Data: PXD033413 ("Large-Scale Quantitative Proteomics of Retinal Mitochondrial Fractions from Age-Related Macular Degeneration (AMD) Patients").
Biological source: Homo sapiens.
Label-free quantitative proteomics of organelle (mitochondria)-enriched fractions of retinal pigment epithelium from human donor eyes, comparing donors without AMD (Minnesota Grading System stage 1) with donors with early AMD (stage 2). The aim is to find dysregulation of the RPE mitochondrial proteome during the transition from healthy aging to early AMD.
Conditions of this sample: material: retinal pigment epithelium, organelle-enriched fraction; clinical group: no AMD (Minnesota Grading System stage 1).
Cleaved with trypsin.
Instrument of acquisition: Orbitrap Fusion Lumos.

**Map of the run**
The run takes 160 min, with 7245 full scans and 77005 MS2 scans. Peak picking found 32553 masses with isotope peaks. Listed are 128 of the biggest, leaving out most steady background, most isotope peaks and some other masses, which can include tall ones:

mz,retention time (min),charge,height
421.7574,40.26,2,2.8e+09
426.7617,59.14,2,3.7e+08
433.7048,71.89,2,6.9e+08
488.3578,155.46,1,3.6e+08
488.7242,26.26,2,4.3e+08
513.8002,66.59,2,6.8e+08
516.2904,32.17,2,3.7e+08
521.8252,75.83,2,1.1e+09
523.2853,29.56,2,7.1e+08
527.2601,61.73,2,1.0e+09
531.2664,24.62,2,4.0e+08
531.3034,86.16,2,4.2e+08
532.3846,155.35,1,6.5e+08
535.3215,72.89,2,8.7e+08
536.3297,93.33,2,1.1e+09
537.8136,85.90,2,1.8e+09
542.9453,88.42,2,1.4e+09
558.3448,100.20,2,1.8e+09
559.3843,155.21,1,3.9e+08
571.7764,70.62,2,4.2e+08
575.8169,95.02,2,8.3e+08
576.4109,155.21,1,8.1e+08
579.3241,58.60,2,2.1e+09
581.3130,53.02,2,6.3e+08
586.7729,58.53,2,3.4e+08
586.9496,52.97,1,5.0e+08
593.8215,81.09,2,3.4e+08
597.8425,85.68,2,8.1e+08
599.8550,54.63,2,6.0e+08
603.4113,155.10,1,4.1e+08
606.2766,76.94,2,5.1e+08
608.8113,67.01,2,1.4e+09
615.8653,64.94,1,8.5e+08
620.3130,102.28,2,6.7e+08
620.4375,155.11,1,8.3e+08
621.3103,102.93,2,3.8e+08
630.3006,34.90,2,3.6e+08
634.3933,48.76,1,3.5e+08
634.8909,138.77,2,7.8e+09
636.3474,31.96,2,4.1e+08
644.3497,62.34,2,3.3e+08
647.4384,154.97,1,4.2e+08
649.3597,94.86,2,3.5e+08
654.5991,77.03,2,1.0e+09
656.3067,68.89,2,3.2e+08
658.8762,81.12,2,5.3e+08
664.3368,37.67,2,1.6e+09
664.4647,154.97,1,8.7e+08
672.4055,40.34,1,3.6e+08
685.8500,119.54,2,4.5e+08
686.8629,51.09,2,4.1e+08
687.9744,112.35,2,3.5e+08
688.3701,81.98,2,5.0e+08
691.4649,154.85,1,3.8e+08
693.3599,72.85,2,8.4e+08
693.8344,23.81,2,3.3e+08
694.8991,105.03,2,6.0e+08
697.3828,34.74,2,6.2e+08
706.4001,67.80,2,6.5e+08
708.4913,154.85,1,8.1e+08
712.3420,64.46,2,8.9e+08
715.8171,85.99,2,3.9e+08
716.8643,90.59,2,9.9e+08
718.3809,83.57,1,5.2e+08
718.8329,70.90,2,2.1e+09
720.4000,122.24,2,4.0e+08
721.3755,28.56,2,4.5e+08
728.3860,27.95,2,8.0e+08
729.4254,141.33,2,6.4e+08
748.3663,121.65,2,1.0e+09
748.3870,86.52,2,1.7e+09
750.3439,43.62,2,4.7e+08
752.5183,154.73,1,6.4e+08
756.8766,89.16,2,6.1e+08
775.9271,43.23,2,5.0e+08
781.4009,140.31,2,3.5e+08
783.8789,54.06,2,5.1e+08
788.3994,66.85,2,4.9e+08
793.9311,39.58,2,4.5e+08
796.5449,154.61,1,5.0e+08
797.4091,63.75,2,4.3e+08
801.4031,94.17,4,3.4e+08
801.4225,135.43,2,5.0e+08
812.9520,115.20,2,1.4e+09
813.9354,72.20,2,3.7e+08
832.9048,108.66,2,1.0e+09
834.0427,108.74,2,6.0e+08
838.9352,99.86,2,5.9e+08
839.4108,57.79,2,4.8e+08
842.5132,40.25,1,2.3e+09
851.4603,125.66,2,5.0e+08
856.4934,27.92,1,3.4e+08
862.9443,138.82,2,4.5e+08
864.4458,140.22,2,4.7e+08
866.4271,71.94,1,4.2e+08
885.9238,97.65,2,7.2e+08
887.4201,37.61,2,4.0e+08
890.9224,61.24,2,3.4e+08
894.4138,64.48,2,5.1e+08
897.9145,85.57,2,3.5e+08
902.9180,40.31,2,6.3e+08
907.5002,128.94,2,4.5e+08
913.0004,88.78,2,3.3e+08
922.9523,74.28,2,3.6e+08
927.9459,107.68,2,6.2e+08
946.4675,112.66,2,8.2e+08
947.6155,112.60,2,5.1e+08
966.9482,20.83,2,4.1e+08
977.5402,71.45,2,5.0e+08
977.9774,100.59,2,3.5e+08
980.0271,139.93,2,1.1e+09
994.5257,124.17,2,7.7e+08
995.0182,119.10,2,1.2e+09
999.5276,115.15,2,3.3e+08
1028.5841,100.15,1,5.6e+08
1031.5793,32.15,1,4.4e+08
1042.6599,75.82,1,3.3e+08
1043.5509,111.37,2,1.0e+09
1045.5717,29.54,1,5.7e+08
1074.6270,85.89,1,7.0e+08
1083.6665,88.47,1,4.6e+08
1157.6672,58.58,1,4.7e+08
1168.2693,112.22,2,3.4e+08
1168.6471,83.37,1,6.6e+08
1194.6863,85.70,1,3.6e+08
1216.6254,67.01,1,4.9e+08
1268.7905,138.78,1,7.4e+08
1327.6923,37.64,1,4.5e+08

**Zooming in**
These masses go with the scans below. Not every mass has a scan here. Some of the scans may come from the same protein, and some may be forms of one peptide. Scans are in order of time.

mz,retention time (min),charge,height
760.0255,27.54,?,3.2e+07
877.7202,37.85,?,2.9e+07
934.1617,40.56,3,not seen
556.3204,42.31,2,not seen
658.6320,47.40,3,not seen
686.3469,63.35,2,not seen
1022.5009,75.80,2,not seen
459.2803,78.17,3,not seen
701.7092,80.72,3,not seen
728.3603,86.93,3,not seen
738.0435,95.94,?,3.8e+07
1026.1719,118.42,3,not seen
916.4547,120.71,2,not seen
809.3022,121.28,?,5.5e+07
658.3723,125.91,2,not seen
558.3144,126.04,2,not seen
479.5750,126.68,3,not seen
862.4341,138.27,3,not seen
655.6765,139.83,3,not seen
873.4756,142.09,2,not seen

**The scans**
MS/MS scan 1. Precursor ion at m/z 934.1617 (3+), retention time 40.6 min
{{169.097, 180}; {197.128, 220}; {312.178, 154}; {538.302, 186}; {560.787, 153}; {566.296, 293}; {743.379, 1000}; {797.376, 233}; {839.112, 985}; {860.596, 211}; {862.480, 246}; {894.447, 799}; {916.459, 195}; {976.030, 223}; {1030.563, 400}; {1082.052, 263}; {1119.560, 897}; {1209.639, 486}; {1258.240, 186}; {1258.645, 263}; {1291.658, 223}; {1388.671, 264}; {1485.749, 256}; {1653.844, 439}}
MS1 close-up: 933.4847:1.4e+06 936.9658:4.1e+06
Interpreted peaks: internal-AP (169.097); b(2)-H2O (197.128); y(2) (312.178); y(15)^2 (743.379); y(27)^3 (839.112); y(8) (894.447); y(11) (1119.560); y(26)^2 (1209.639); y(13) (1291.658); y(15) (1485.749); y(17) (1653.844)
Best candidate: ITAPPGTAAAPAKPAPPATPGAPTSPAEHR
Match probability: 90%
Not ruled out: none

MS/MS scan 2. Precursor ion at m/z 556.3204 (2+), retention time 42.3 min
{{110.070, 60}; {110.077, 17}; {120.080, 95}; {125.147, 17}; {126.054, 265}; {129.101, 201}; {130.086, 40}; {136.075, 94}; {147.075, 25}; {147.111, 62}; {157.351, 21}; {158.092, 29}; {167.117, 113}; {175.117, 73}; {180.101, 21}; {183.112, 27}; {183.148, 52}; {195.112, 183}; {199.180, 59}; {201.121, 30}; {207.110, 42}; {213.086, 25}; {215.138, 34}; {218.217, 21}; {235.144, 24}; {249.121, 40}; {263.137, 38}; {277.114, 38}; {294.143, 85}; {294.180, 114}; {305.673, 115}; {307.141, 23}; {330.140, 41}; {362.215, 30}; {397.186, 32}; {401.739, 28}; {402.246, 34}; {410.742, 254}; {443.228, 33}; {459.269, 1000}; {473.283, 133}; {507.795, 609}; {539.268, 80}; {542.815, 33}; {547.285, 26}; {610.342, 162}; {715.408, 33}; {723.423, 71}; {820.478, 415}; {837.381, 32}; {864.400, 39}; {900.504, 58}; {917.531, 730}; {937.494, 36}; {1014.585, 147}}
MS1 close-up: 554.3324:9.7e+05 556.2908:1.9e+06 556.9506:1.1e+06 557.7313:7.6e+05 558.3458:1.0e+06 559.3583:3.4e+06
Interpreted peaks: immonium H (110.070); y(1)-NH3 (158.092); a(2) (167.117); y(1) (175.117); b(2) (195.112); y(5)^2 (305.673); y(6)^2 (362.215); y(3) (402.246); y(7)^2 (410.742); y(8)^2 (459.269); y(4) (473.283); y(9)^2 (507.795); y(5) (610.342); y(6) (723.423); y(7) (820.478); y(8)-NH3 (900.504); y(8) (917.531); y(9) (1014.585)
Best candidate: PPPPIHAINR
Match probability: 99%
Not ruled out: none

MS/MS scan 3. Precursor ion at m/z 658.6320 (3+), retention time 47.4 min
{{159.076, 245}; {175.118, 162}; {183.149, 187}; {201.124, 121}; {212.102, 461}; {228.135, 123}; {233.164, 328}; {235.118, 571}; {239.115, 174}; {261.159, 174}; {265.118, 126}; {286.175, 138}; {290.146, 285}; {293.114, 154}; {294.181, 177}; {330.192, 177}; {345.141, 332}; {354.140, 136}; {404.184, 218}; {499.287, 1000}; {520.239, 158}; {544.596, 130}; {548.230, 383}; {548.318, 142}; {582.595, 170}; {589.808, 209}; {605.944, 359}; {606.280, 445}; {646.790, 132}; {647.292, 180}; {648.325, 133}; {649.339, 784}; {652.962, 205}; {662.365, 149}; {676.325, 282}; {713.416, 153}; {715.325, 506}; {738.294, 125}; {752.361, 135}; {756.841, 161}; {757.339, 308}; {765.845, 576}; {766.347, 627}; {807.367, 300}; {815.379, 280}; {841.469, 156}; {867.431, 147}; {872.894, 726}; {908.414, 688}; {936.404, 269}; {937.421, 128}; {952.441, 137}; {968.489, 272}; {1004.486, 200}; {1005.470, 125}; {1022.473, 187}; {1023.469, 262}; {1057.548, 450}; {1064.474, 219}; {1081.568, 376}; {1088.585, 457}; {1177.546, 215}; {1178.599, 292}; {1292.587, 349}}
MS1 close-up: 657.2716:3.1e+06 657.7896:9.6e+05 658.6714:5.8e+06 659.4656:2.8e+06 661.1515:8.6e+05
Interpreted peaks: b(2) (159.076); y(1) (175.118); internal-VT (201.124); b(3)-H2O (212.102); internal-TH (239.115); y(2) (290.146); b(4) (345.141); internal-THD (354.140); y(6)^2 (404.184); y(4) (548.230); y(15)^3 (605.944); y(15)^3 isotope (606.280); y(10)^2 (646.790); y(10)^2 isotope (647.292); p-NH3^3 (652.962); y(5) (676.325); y(11)^2 (715.325); y(12)-H2O^2 (756.841); y(12)-NH3^2 (757.339); y(12)^2 (765.845); y(12)^2 isotope (766.347); y(6) (807.367); y(13)^2 (815.379); y(14)^2 (872.894); y(15)^2 (908.414); y(7) (936.404); y(8) (1064.474); y(9) (1177.546); y(10) (1292.587)
Best candidate: GTADVTHDLQEMKEES(fo)R
Match probability: 90%
Not ruled out: none

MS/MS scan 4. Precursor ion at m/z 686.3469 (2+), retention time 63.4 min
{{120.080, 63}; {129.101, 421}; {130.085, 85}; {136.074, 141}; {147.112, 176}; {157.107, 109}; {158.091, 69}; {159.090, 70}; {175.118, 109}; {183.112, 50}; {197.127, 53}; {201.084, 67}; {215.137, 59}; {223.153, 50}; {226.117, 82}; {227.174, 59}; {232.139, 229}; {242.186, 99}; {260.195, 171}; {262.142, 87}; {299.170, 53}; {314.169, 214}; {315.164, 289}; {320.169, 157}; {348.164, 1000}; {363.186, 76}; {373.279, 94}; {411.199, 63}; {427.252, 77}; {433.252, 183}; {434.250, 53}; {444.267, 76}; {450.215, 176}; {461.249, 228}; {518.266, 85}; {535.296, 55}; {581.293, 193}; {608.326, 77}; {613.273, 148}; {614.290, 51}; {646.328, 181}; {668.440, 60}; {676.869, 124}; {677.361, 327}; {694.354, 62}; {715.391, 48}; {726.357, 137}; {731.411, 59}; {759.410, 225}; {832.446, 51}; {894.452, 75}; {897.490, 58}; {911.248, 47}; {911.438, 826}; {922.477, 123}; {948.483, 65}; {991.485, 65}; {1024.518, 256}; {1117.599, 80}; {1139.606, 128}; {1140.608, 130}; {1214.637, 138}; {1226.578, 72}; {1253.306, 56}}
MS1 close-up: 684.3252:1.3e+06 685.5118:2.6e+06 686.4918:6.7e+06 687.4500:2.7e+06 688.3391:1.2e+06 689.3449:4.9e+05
Interpreted peaks: y(1)-H2O (129.101); y(1)-NH3 (130.085); immonium Y (136.074); y(1) (147.112); a(2) (183.112); y(2) (262.142); internal-IGQ (299.170); a(3) (320.169); b(3) (348.164); y(3) (363.186); a(4) (433.252); y(4) (450.215); b(4) (461.249); b(5) (518.266); y(10)^2 (581.293); y(5) (613.273); b(6) (646.328); y(6) (726.357); a(7) (731.411); b(7) (759.410); y(8) (911.438); b(8) (922.477); b(9)-H2O (991.485); y(9) (1024.518)
Best candidate: (pyro)-QVHIGQLYSTDK
Match probability: 99%
Not ruled out: none

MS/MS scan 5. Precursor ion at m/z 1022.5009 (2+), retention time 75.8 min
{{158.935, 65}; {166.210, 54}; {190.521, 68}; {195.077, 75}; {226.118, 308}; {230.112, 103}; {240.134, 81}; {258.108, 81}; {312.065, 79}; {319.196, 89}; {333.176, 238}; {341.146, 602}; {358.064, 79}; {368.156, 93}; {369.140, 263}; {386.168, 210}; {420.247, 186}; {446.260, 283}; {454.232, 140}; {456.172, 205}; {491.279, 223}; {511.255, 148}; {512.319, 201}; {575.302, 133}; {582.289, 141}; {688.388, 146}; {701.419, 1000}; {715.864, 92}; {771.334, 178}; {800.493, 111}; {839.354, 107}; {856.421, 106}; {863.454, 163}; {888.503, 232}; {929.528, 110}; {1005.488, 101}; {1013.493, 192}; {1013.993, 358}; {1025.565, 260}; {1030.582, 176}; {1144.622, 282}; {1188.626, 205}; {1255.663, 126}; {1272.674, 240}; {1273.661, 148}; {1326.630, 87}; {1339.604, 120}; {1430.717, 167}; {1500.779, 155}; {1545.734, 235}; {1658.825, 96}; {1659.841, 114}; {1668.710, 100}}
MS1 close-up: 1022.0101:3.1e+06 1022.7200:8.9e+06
Interpreted peaks: a(2) (230.112); b(2) (258.108); y(3) (333.176); b(3)-H2O (368.156); b(3)-NH3 (369.140); b(3) (386.168); y(4) (446.260); y(5) (575.302); y(6) (688.388); y(12)^2 (715.864); b(7)-NH3 (839.354); b(14)^2 (856.421); y(8) (888.503); p-H2O^2 (1013.493); p-NH3^2 (1013.993); y(9) (1025.565); y(10) (1188.626); b(11)-NH3 (1339.604); y(12) (1430.717); y(13) (1545.734); y(14) (1658.825); y(14) isotope (1659.841)
Best candidate: QEQIDNQYHSLLELGEK
Match probability: 99%
Not ruled out: none

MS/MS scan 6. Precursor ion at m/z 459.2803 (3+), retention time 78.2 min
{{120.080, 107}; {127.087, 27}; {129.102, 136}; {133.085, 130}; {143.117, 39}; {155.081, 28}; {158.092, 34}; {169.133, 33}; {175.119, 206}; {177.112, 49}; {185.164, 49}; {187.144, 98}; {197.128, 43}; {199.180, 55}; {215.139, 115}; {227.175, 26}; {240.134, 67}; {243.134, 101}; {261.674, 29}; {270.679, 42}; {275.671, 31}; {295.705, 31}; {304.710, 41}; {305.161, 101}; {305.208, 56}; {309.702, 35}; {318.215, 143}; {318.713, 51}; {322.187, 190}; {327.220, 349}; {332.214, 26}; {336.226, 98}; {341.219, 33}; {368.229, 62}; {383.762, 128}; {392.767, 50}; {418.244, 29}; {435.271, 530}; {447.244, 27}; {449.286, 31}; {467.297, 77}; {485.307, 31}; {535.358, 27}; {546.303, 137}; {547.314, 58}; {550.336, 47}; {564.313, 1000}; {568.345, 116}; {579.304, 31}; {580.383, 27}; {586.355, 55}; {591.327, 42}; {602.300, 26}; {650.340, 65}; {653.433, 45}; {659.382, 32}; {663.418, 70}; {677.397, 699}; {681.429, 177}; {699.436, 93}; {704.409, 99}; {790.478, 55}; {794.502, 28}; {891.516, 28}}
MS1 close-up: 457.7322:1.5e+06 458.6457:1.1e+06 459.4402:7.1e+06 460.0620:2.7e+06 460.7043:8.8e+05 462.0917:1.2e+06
Interpreted peaks: immonium F (120.080); y(1)-NH3 (158.092); y(1) (175.119); internal-TI-CO (187.144); internal-TI-H2O (197.128); internal-IL-CO (199.180); internal-TI (215.139); internal-IL (227.175); b(2)-H2O (240.134); internal-LE (243.134); y(2)-NH3 (305.161); y(2) (322.187); b(6)-H2O^2 (341.219); b(3)-H2O (368.229); y(3)-NH3 (418.244); y(3) (435.271); b(4)-H2O (467.297); b(4) (485.307); y(4)-H2O (546.303); y(4) (564.313); b(5)-H2O (568.345); b(5) (586.355); y(5)-H2O (659.382); y(5) (677.397); b(6)-H2O (681.429); b(6) (699.436); y(6) (790.478)
Best candidate: EKKVTILELFR
Match probability: 99%
Not ruled out: none

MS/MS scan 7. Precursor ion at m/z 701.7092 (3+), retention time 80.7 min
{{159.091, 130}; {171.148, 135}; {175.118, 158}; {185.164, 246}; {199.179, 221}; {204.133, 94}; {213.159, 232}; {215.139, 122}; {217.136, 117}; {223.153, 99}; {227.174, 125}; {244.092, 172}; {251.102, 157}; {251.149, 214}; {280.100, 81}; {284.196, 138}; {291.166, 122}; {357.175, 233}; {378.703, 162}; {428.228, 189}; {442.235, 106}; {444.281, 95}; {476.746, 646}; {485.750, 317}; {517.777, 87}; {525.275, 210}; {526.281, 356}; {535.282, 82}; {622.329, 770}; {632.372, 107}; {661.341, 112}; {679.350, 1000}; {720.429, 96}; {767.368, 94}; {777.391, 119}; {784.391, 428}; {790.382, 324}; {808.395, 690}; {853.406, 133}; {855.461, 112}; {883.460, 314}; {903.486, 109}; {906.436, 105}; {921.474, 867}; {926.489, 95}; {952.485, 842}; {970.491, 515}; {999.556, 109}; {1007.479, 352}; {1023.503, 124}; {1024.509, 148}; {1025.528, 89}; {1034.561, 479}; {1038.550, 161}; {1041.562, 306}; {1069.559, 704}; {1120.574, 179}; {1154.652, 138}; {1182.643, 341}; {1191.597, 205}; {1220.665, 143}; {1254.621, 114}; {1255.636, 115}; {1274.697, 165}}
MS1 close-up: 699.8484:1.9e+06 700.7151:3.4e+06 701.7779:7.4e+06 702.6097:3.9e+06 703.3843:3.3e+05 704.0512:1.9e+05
Interpreted peaks: internal-LV-CO (185.164); internal-LL-CO (199.179); y(2) (204.133); internal-LV (213.159); internal-LL (227.174); y(3) (291.166); y(4) (428.228); b(8)^2 (442.235); b(9)-H2O^2 (476.746); b(9)^2 (485.750); y(10)^2 (517.777); y(5) (525.275); b(10)-H2O^2 (526.281); b(10)^2 (535.282); y(6) (622.329); y(7)-H2O (661.341); y(7) (679.350); b(7)-NH3 (767.368); b(7) (784.391); y(8)-H2O (790.382); y(8) (808.395); a(8) (855.461); b(8) (883.460); y(9) (921.474); b(9)-H2O (952.485); b(9) (970.491); y(10) (1034.561); a(10) (1041.562); b(10) (1069.559); a(11) (1154.652); b(11) (1182.643); y(12) (1220.665)
Best candidate: NSDRTPLVSVLLEGPPHSGK
Match probability: 99%
Not ruled out: none

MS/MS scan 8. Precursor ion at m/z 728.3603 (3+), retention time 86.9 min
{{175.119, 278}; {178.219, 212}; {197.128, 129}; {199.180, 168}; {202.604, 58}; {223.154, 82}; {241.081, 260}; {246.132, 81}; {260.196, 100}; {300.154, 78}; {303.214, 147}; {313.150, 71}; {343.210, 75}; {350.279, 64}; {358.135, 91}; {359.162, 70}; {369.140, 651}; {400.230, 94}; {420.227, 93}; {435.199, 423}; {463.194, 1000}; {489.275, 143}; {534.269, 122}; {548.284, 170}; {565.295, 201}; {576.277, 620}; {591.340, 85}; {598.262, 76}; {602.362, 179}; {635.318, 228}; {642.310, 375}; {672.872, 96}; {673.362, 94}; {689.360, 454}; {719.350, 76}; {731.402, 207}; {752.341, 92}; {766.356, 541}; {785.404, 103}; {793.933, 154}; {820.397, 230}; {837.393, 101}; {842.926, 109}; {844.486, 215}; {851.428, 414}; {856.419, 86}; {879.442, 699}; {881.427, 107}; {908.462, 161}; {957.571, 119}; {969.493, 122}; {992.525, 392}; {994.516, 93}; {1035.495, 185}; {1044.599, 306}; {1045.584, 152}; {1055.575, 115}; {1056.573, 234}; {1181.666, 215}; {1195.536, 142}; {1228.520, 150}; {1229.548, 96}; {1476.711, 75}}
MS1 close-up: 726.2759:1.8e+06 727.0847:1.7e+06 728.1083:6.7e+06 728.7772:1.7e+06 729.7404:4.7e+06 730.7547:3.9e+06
Interpreted peaks: y(1) (175.119); b(2) (241.081); internal-ELG (300.154); y(2) (303.214); internal-DNQ (358.135); b(3) (369.140); y(4) (489.275); y(10)^2 (591.340); y(5) (602.362); y(11)^2 (672.872); y(6) (731.402); y(13)-NH3^2 (785.404); y(14)-NH3^2 (842.926); y(7) (844.486); y(14)^2 (851.428); y(8) (957.571); y(9) (1044.599); y(10) (1181.666)
Best candidate: (pyro)-QEQIDNQYHSLLELGEKR
Match probability: 99%
Not ruled out: none

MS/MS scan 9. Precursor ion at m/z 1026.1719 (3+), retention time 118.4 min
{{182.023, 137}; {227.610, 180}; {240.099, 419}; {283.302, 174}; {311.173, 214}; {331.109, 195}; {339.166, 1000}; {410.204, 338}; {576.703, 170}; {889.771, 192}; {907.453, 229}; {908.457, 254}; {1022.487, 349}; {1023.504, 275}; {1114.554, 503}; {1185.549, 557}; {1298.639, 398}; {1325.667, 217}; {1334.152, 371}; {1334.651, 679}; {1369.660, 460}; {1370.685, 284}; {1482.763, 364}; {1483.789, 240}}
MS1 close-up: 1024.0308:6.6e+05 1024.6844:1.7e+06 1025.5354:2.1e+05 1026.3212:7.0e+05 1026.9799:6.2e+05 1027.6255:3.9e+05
Interpreted peaks: b(2) (240.099); a(3) (311.173); b(3) (339.166); b(4) (410.204); y(7) (907.453); y(7) isotope (908.457); y(8) (1022.487); y(9) (1185.549); y(10) (1298.639); y(23)-NH3^2 (1325.667); y(23)^2 (1334.152); y(23)^2 isotope (1334.651); y(11) (1369.660); y(12) (1482.763)
Best candidate: (pyro)-QQVAPTDDETGKELVLALYDYQEKSPR
Match probability: 90%
Not ruled out: none

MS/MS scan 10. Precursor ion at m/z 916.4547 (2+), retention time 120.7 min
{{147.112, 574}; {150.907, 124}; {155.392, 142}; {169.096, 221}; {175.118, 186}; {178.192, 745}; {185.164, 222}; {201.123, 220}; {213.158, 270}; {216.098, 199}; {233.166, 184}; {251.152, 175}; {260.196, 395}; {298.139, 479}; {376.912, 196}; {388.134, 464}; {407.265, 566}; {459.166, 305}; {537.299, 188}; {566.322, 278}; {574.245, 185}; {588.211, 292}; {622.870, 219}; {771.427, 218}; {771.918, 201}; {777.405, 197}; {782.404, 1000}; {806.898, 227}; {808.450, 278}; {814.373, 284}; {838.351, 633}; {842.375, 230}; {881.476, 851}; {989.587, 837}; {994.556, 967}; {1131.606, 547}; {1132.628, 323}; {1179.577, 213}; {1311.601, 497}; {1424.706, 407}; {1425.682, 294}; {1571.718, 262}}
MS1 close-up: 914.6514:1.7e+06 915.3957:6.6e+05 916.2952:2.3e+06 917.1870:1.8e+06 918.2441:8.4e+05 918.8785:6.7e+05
Interpreted peaks: y(1) (175.118); internal-PAE (298.139); b(3) (388.134); b(4) (459.166); y(9)^2 (566.322); b(5) (588.211); y(13)^2 (771.427); y(6) (782.404); b(7) (838.351); y(7) (881.476); y(8) (994.556); y(9) (1131.606)
Best candidate: C(pyrocam)FPAELHLVHWNAVR
Match probability: 75%
Not ruled out: none

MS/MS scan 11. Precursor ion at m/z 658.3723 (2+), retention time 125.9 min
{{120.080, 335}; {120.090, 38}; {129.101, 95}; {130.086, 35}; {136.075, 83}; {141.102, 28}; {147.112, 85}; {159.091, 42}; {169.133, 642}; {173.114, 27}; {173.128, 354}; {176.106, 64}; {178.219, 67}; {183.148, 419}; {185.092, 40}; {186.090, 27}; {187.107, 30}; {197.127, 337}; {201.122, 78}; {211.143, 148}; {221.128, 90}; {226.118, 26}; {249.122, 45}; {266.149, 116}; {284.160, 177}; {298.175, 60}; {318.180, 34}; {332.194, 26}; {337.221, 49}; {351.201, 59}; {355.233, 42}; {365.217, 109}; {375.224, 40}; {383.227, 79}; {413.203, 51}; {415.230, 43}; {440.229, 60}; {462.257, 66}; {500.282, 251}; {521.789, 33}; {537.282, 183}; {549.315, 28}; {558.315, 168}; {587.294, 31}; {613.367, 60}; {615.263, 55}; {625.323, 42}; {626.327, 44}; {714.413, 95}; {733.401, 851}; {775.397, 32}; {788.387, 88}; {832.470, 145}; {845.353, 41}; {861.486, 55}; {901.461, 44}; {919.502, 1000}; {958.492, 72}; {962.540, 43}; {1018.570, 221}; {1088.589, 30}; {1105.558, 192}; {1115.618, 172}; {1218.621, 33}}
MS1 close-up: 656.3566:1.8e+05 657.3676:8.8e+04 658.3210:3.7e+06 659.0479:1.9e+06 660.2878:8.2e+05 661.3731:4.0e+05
Interpreted peaks: immonium F (120.080); y(1)-H2O (129.101); y(1)-NH3 (130.086); y(1) (147.112); immonium W (159.091); internal-PV-CO (169.133); a(2) (173.128); internal-LP-CO (183.148); internal-VS (187.107); internal-PV (197.127); b(2) (201.122); internal-LP (211.143); internal-PVS-H2O (266.149); internal-PVS (284.160); b(3) (298.175); y(3) (351.201); internal-PVSV (383.227); internal-PVWG (440.229); y(4) (537.282); y(10)-H2O^2 (549.315); y(10)^2 (558.315); internal-PVWGF (587.294); y(6) (733.401); y(7) (832.470); y(8) (919.502); y(9) (1018.570); y(10) (1115.618)
Best candidate: SLPVSVPVWGFK
Match probability: 99%
Not ruled out: none

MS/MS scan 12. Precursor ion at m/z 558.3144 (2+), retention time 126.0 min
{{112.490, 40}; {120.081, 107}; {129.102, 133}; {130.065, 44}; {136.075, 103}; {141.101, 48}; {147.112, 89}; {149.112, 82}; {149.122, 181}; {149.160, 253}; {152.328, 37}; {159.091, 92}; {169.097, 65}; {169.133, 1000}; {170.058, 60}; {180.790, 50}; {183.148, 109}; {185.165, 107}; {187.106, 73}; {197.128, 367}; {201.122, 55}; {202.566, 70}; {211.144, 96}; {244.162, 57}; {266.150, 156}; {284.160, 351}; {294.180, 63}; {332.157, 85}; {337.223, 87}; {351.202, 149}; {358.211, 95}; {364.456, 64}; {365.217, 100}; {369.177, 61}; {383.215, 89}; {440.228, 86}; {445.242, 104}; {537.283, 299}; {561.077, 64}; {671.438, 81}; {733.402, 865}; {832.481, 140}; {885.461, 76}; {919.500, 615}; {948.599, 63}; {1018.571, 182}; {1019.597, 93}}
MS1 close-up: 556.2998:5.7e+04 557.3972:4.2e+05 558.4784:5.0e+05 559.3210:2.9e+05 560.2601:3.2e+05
Against scan 11, this peptide measures about 200.12 Da lighter. Shared peaks include that scan's y(1), y(3), y(4), y(6), y(8) and y(9).
Interpreted peaks: immonium F (120.081); y(1)-H2O (129.102); y(1) (147.112); immonium W (159.091); internal-VS-H2O (169.097); a(2) (169.133); internal-VS (187.106); b(2) (197.128); b(3)-H2O (266.150); b(3) (284.160); y(2) (294.180); y(3) (351.202); b(4)-H2O (365.217); internal-PVWG (440.228); y(4) (537.283); y(6) (733.402); y(8) (919.500); y(9) (1018.571)
Best candidate: PVSVPVWGFK
Match probability: 99%
Not ruled out: none

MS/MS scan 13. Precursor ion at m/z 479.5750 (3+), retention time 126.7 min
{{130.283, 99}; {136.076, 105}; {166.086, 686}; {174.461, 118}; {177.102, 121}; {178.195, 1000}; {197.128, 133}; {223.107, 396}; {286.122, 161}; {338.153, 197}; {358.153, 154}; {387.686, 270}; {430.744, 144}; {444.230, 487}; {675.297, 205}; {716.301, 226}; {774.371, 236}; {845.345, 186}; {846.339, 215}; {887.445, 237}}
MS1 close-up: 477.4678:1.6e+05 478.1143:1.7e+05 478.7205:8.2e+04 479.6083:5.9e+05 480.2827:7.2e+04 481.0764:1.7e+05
Interpreted peaks: y(1) (166.086); internal-VP (197.128); y(2) (223.107); internal-PMG (286.122); b(5)^2 (338.153); b(6)^2 (387.686); b(7)^2 (444.230); b(5) (675.297); b(6) (774.371); b(7) (887.445)
Best candidate: DHWVHVLVPMGF
Match probability: 90%
Not ruled out: none

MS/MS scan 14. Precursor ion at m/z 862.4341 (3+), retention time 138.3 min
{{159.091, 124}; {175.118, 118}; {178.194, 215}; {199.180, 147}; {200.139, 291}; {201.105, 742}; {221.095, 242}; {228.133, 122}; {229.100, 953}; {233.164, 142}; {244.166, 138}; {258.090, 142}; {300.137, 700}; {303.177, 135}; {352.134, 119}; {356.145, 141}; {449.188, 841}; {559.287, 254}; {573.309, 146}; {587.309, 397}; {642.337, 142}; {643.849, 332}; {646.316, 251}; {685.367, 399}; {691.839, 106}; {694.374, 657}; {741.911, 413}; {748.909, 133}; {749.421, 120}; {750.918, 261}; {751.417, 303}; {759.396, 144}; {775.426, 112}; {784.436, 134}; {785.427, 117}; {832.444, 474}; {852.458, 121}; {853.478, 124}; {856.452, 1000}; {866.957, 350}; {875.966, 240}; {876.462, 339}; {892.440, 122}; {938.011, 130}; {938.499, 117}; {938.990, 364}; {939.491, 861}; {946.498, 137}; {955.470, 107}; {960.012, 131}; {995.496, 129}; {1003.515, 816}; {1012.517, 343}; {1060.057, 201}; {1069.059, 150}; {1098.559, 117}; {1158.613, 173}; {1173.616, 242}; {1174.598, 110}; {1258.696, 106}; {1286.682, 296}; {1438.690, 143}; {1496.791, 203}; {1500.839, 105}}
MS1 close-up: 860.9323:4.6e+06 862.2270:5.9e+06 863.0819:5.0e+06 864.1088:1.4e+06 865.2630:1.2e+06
Interpreted peaks: immonium W (159.091); a(2) (200.139); internal-PM-CO (201.105); y(2) (221.095); b(2) (228.133); internal-PM (229.100); internal-PMA (300.137); y(3) (352.134); y(4) (449.188); b(11)^2 (587.309); b(6) (642.337); b(12)^2 (643.849); b(13)-H2O^2 (685.367); b(13)^2 (694.374); b(14)-H2O^2 (741.911); b(14)^2 (750.918); b(14)^2 isotope (751.417); b(15)^2 (832.444); b(8) (852.458); b(16)-H2O^2 (866.957); b(16)^2 (875.966); b(16)^2 isotope (876.462); b(9) (939.491); b(17)-H2O^2 (960.012); b(18)-H2O^2 (1003.515); b(18)^2 (1012.517); b(19)-H2O^2 (1060.057); b(19)^2 (1069.059); y(19)-H2O^2 (1098.559); b(11) (1173.616); b(21)-NH3^2 (1174.598); a(12) (1258.696); b(12) (1286.682); b(14) (1500.839)
Best candidate: NIGSNRPLSPHITIYSWSLPMAM
Match probability: 99%
Not ruled out: none

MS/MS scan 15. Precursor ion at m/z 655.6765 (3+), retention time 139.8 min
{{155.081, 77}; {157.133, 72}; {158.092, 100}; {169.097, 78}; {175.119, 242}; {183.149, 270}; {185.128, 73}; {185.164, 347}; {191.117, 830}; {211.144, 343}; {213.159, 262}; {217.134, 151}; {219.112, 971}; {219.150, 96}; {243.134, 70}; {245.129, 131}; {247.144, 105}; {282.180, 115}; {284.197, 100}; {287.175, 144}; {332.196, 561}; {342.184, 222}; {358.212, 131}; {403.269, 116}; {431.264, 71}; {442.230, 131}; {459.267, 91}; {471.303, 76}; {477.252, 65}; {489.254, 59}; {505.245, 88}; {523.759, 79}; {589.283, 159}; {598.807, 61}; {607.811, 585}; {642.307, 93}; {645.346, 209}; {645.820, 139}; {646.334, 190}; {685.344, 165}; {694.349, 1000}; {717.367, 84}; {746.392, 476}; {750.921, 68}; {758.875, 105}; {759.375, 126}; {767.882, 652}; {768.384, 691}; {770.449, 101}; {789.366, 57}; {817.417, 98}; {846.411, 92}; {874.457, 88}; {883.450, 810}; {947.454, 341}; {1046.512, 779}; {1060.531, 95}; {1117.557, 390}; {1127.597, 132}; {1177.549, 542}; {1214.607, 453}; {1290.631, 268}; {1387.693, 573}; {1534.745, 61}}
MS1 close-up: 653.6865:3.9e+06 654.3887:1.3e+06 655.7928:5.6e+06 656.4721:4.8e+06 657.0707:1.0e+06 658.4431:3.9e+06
Interpreted peaks: internal-AL-CO (157.133); y(1)-NH3 (158.092); y(1) (175.119); internal-PL-CO (183.149); internal-AL (185.128); internal-LV-CO (185.164); a(2) (191.117); internal-PL (211.144); internal-LV (213.159); internal-FP-CO (217.134); b(2) (219.112); internal-VF-CO (219.150); internal-FP (245.129); internal-VF (247.144); internal-ALV (284.197); b(3) (332.196); internal-PLM (342.184); internal-FPL (358.212); a(4) (403.269); b(4) (431.264); y(7)^2 (442.230); y(4) (459.267); internal-FPLM (489.254); internal-PLMY (505.245); y(8)^2 (523.759); y(9)^2 (589.283); internal-PLMYH (642.307); y(5) (645.346); y(10)^2 (645.820); y(11)-H2O^2 (685.344); y(11)^2 (694.349); y(6) (746.392); y(12)-H2O^2 (758.875); y(12)-NH3^2 (759.375); y(12)^2 (767.882); y(12)^2 isotope (768.384); b(7)-H2O (770.449); y(13)^2 (817.417); y(7) (883.450); y(8) (1046.512); y(9) (1177.549); y(10) (1290.631); y(11) (1387.693); y(12) (1534.745)
Best candidate: FALVFPLMYHTWNGIR
Match probability: 99%
Not ruled out: none

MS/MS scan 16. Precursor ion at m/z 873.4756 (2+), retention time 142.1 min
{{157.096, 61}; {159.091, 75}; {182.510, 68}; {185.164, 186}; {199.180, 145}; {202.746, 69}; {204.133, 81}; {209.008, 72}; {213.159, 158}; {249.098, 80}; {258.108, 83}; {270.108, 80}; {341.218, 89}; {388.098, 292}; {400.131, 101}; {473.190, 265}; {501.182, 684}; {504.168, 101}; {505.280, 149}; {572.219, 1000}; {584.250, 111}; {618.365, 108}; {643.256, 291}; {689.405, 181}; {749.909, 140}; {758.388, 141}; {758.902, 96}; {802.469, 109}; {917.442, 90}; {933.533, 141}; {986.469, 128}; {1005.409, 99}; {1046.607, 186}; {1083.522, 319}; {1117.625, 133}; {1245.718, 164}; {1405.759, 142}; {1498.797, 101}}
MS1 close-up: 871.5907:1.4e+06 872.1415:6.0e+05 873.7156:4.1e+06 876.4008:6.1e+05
Interpreted peaks: a(2) (185.164); y(2) (204.133); b(2) (213.159); b(3) (341.218); y(5) (505.280); y(6) (618.365); y(7) (689.405); y(15)-NH3^2 (758.902); y(9) (933.533); y(10) (1046.607); y(11) (1117.625); y(13) (1245.718); y(14) (1405.759)
Best candidate: VIQC(cam)GAALMLALGMIGK
Match probability: 99%
Not ruled out: none

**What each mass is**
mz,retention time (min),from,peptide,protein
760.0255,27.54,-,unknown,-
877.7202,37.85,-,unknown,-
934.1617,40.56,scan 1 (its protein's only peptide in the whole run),ITAPPGTAAAPAKPAPPATPGAPTSPAEHR,DMAC1 (rests on one peptide)
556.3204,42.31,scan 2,PPPPIHAINR,SLC23A2
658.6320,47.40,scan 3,GTADVTHDLQEMKEES(fo)R,SLC2A1
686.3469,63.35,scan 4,(pyro)-QVHIGQLYSTDK,LYRM4
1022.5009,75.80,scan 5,QEQIDNQYHSLLELGEK,a variant or close relative of SPTAN1
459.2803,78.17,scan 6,EKKVTILELFR,SLC2A1
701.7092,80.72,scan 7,NSDRTPLVSVLLEGPPHSGK,NSF
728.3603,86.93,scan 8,(pyro)-QEQIDNQYHSLLELGEKR,a variant or close relative of SPTAN1
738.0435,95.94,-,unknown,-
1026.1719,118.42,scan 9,(pyro)-QQVAPTDDETGKELVLALYDYQEKSPR,SPTAN1
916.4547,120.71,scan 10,C(pyrocam)FPAELHLVHWNAVR (uncertain),"CA5B, if the peptide is right"
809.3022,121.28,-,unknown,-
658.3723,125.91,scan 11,SLPVSVPVWGFK,AKT1S1
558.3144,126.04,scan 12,PVSVPVWGFK,AKT1S1
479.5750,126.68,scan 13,DHWVHVLVPMGF,NDUFB1
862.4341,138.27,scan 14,NIGSNRPLSPHITIYSWSLPMAM,SDHC
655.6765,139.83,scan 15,FALVFPLMYHTWNGIR,SDHC
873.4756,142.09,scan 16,VIQC(cam)GAALMLALGMIGK,SLC23A2

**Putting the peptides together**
- Scans 2 and 16: 2 peptides of Solute carrier family 23 member 2 (SLC23A2, Q9UGH3). These scans cover residues 408-417 and 458-474 of its 650 residues.
- Scans 3 and 6: 2 peptides of Solute carrier family 2, facilitated glucose transporter member 1 (SLC2A1, P11166). These scans cover residues 233-249 and 254-264 of its 492 residues.
- Scans 5, 8 and 9: 3 peptides of Spectrin alpha chain, non-erythrocytic 1 (SPTAN1, Q13813) or of its close relatives.
- Scans 11 and 12: 2 peptides of Proline-rich AKT1 substrate 1 (AKT1S1, Q96B36). These scans cover residues 183-194 of its 256 residues.
- Scans 14 and 15: 2 peptides of Succinate dehydrogenase cytochrome b560 subunit, mitochondrial (SDHC, Q99643). These scans cover residues 45-67 and 118-133 of its 169 residues.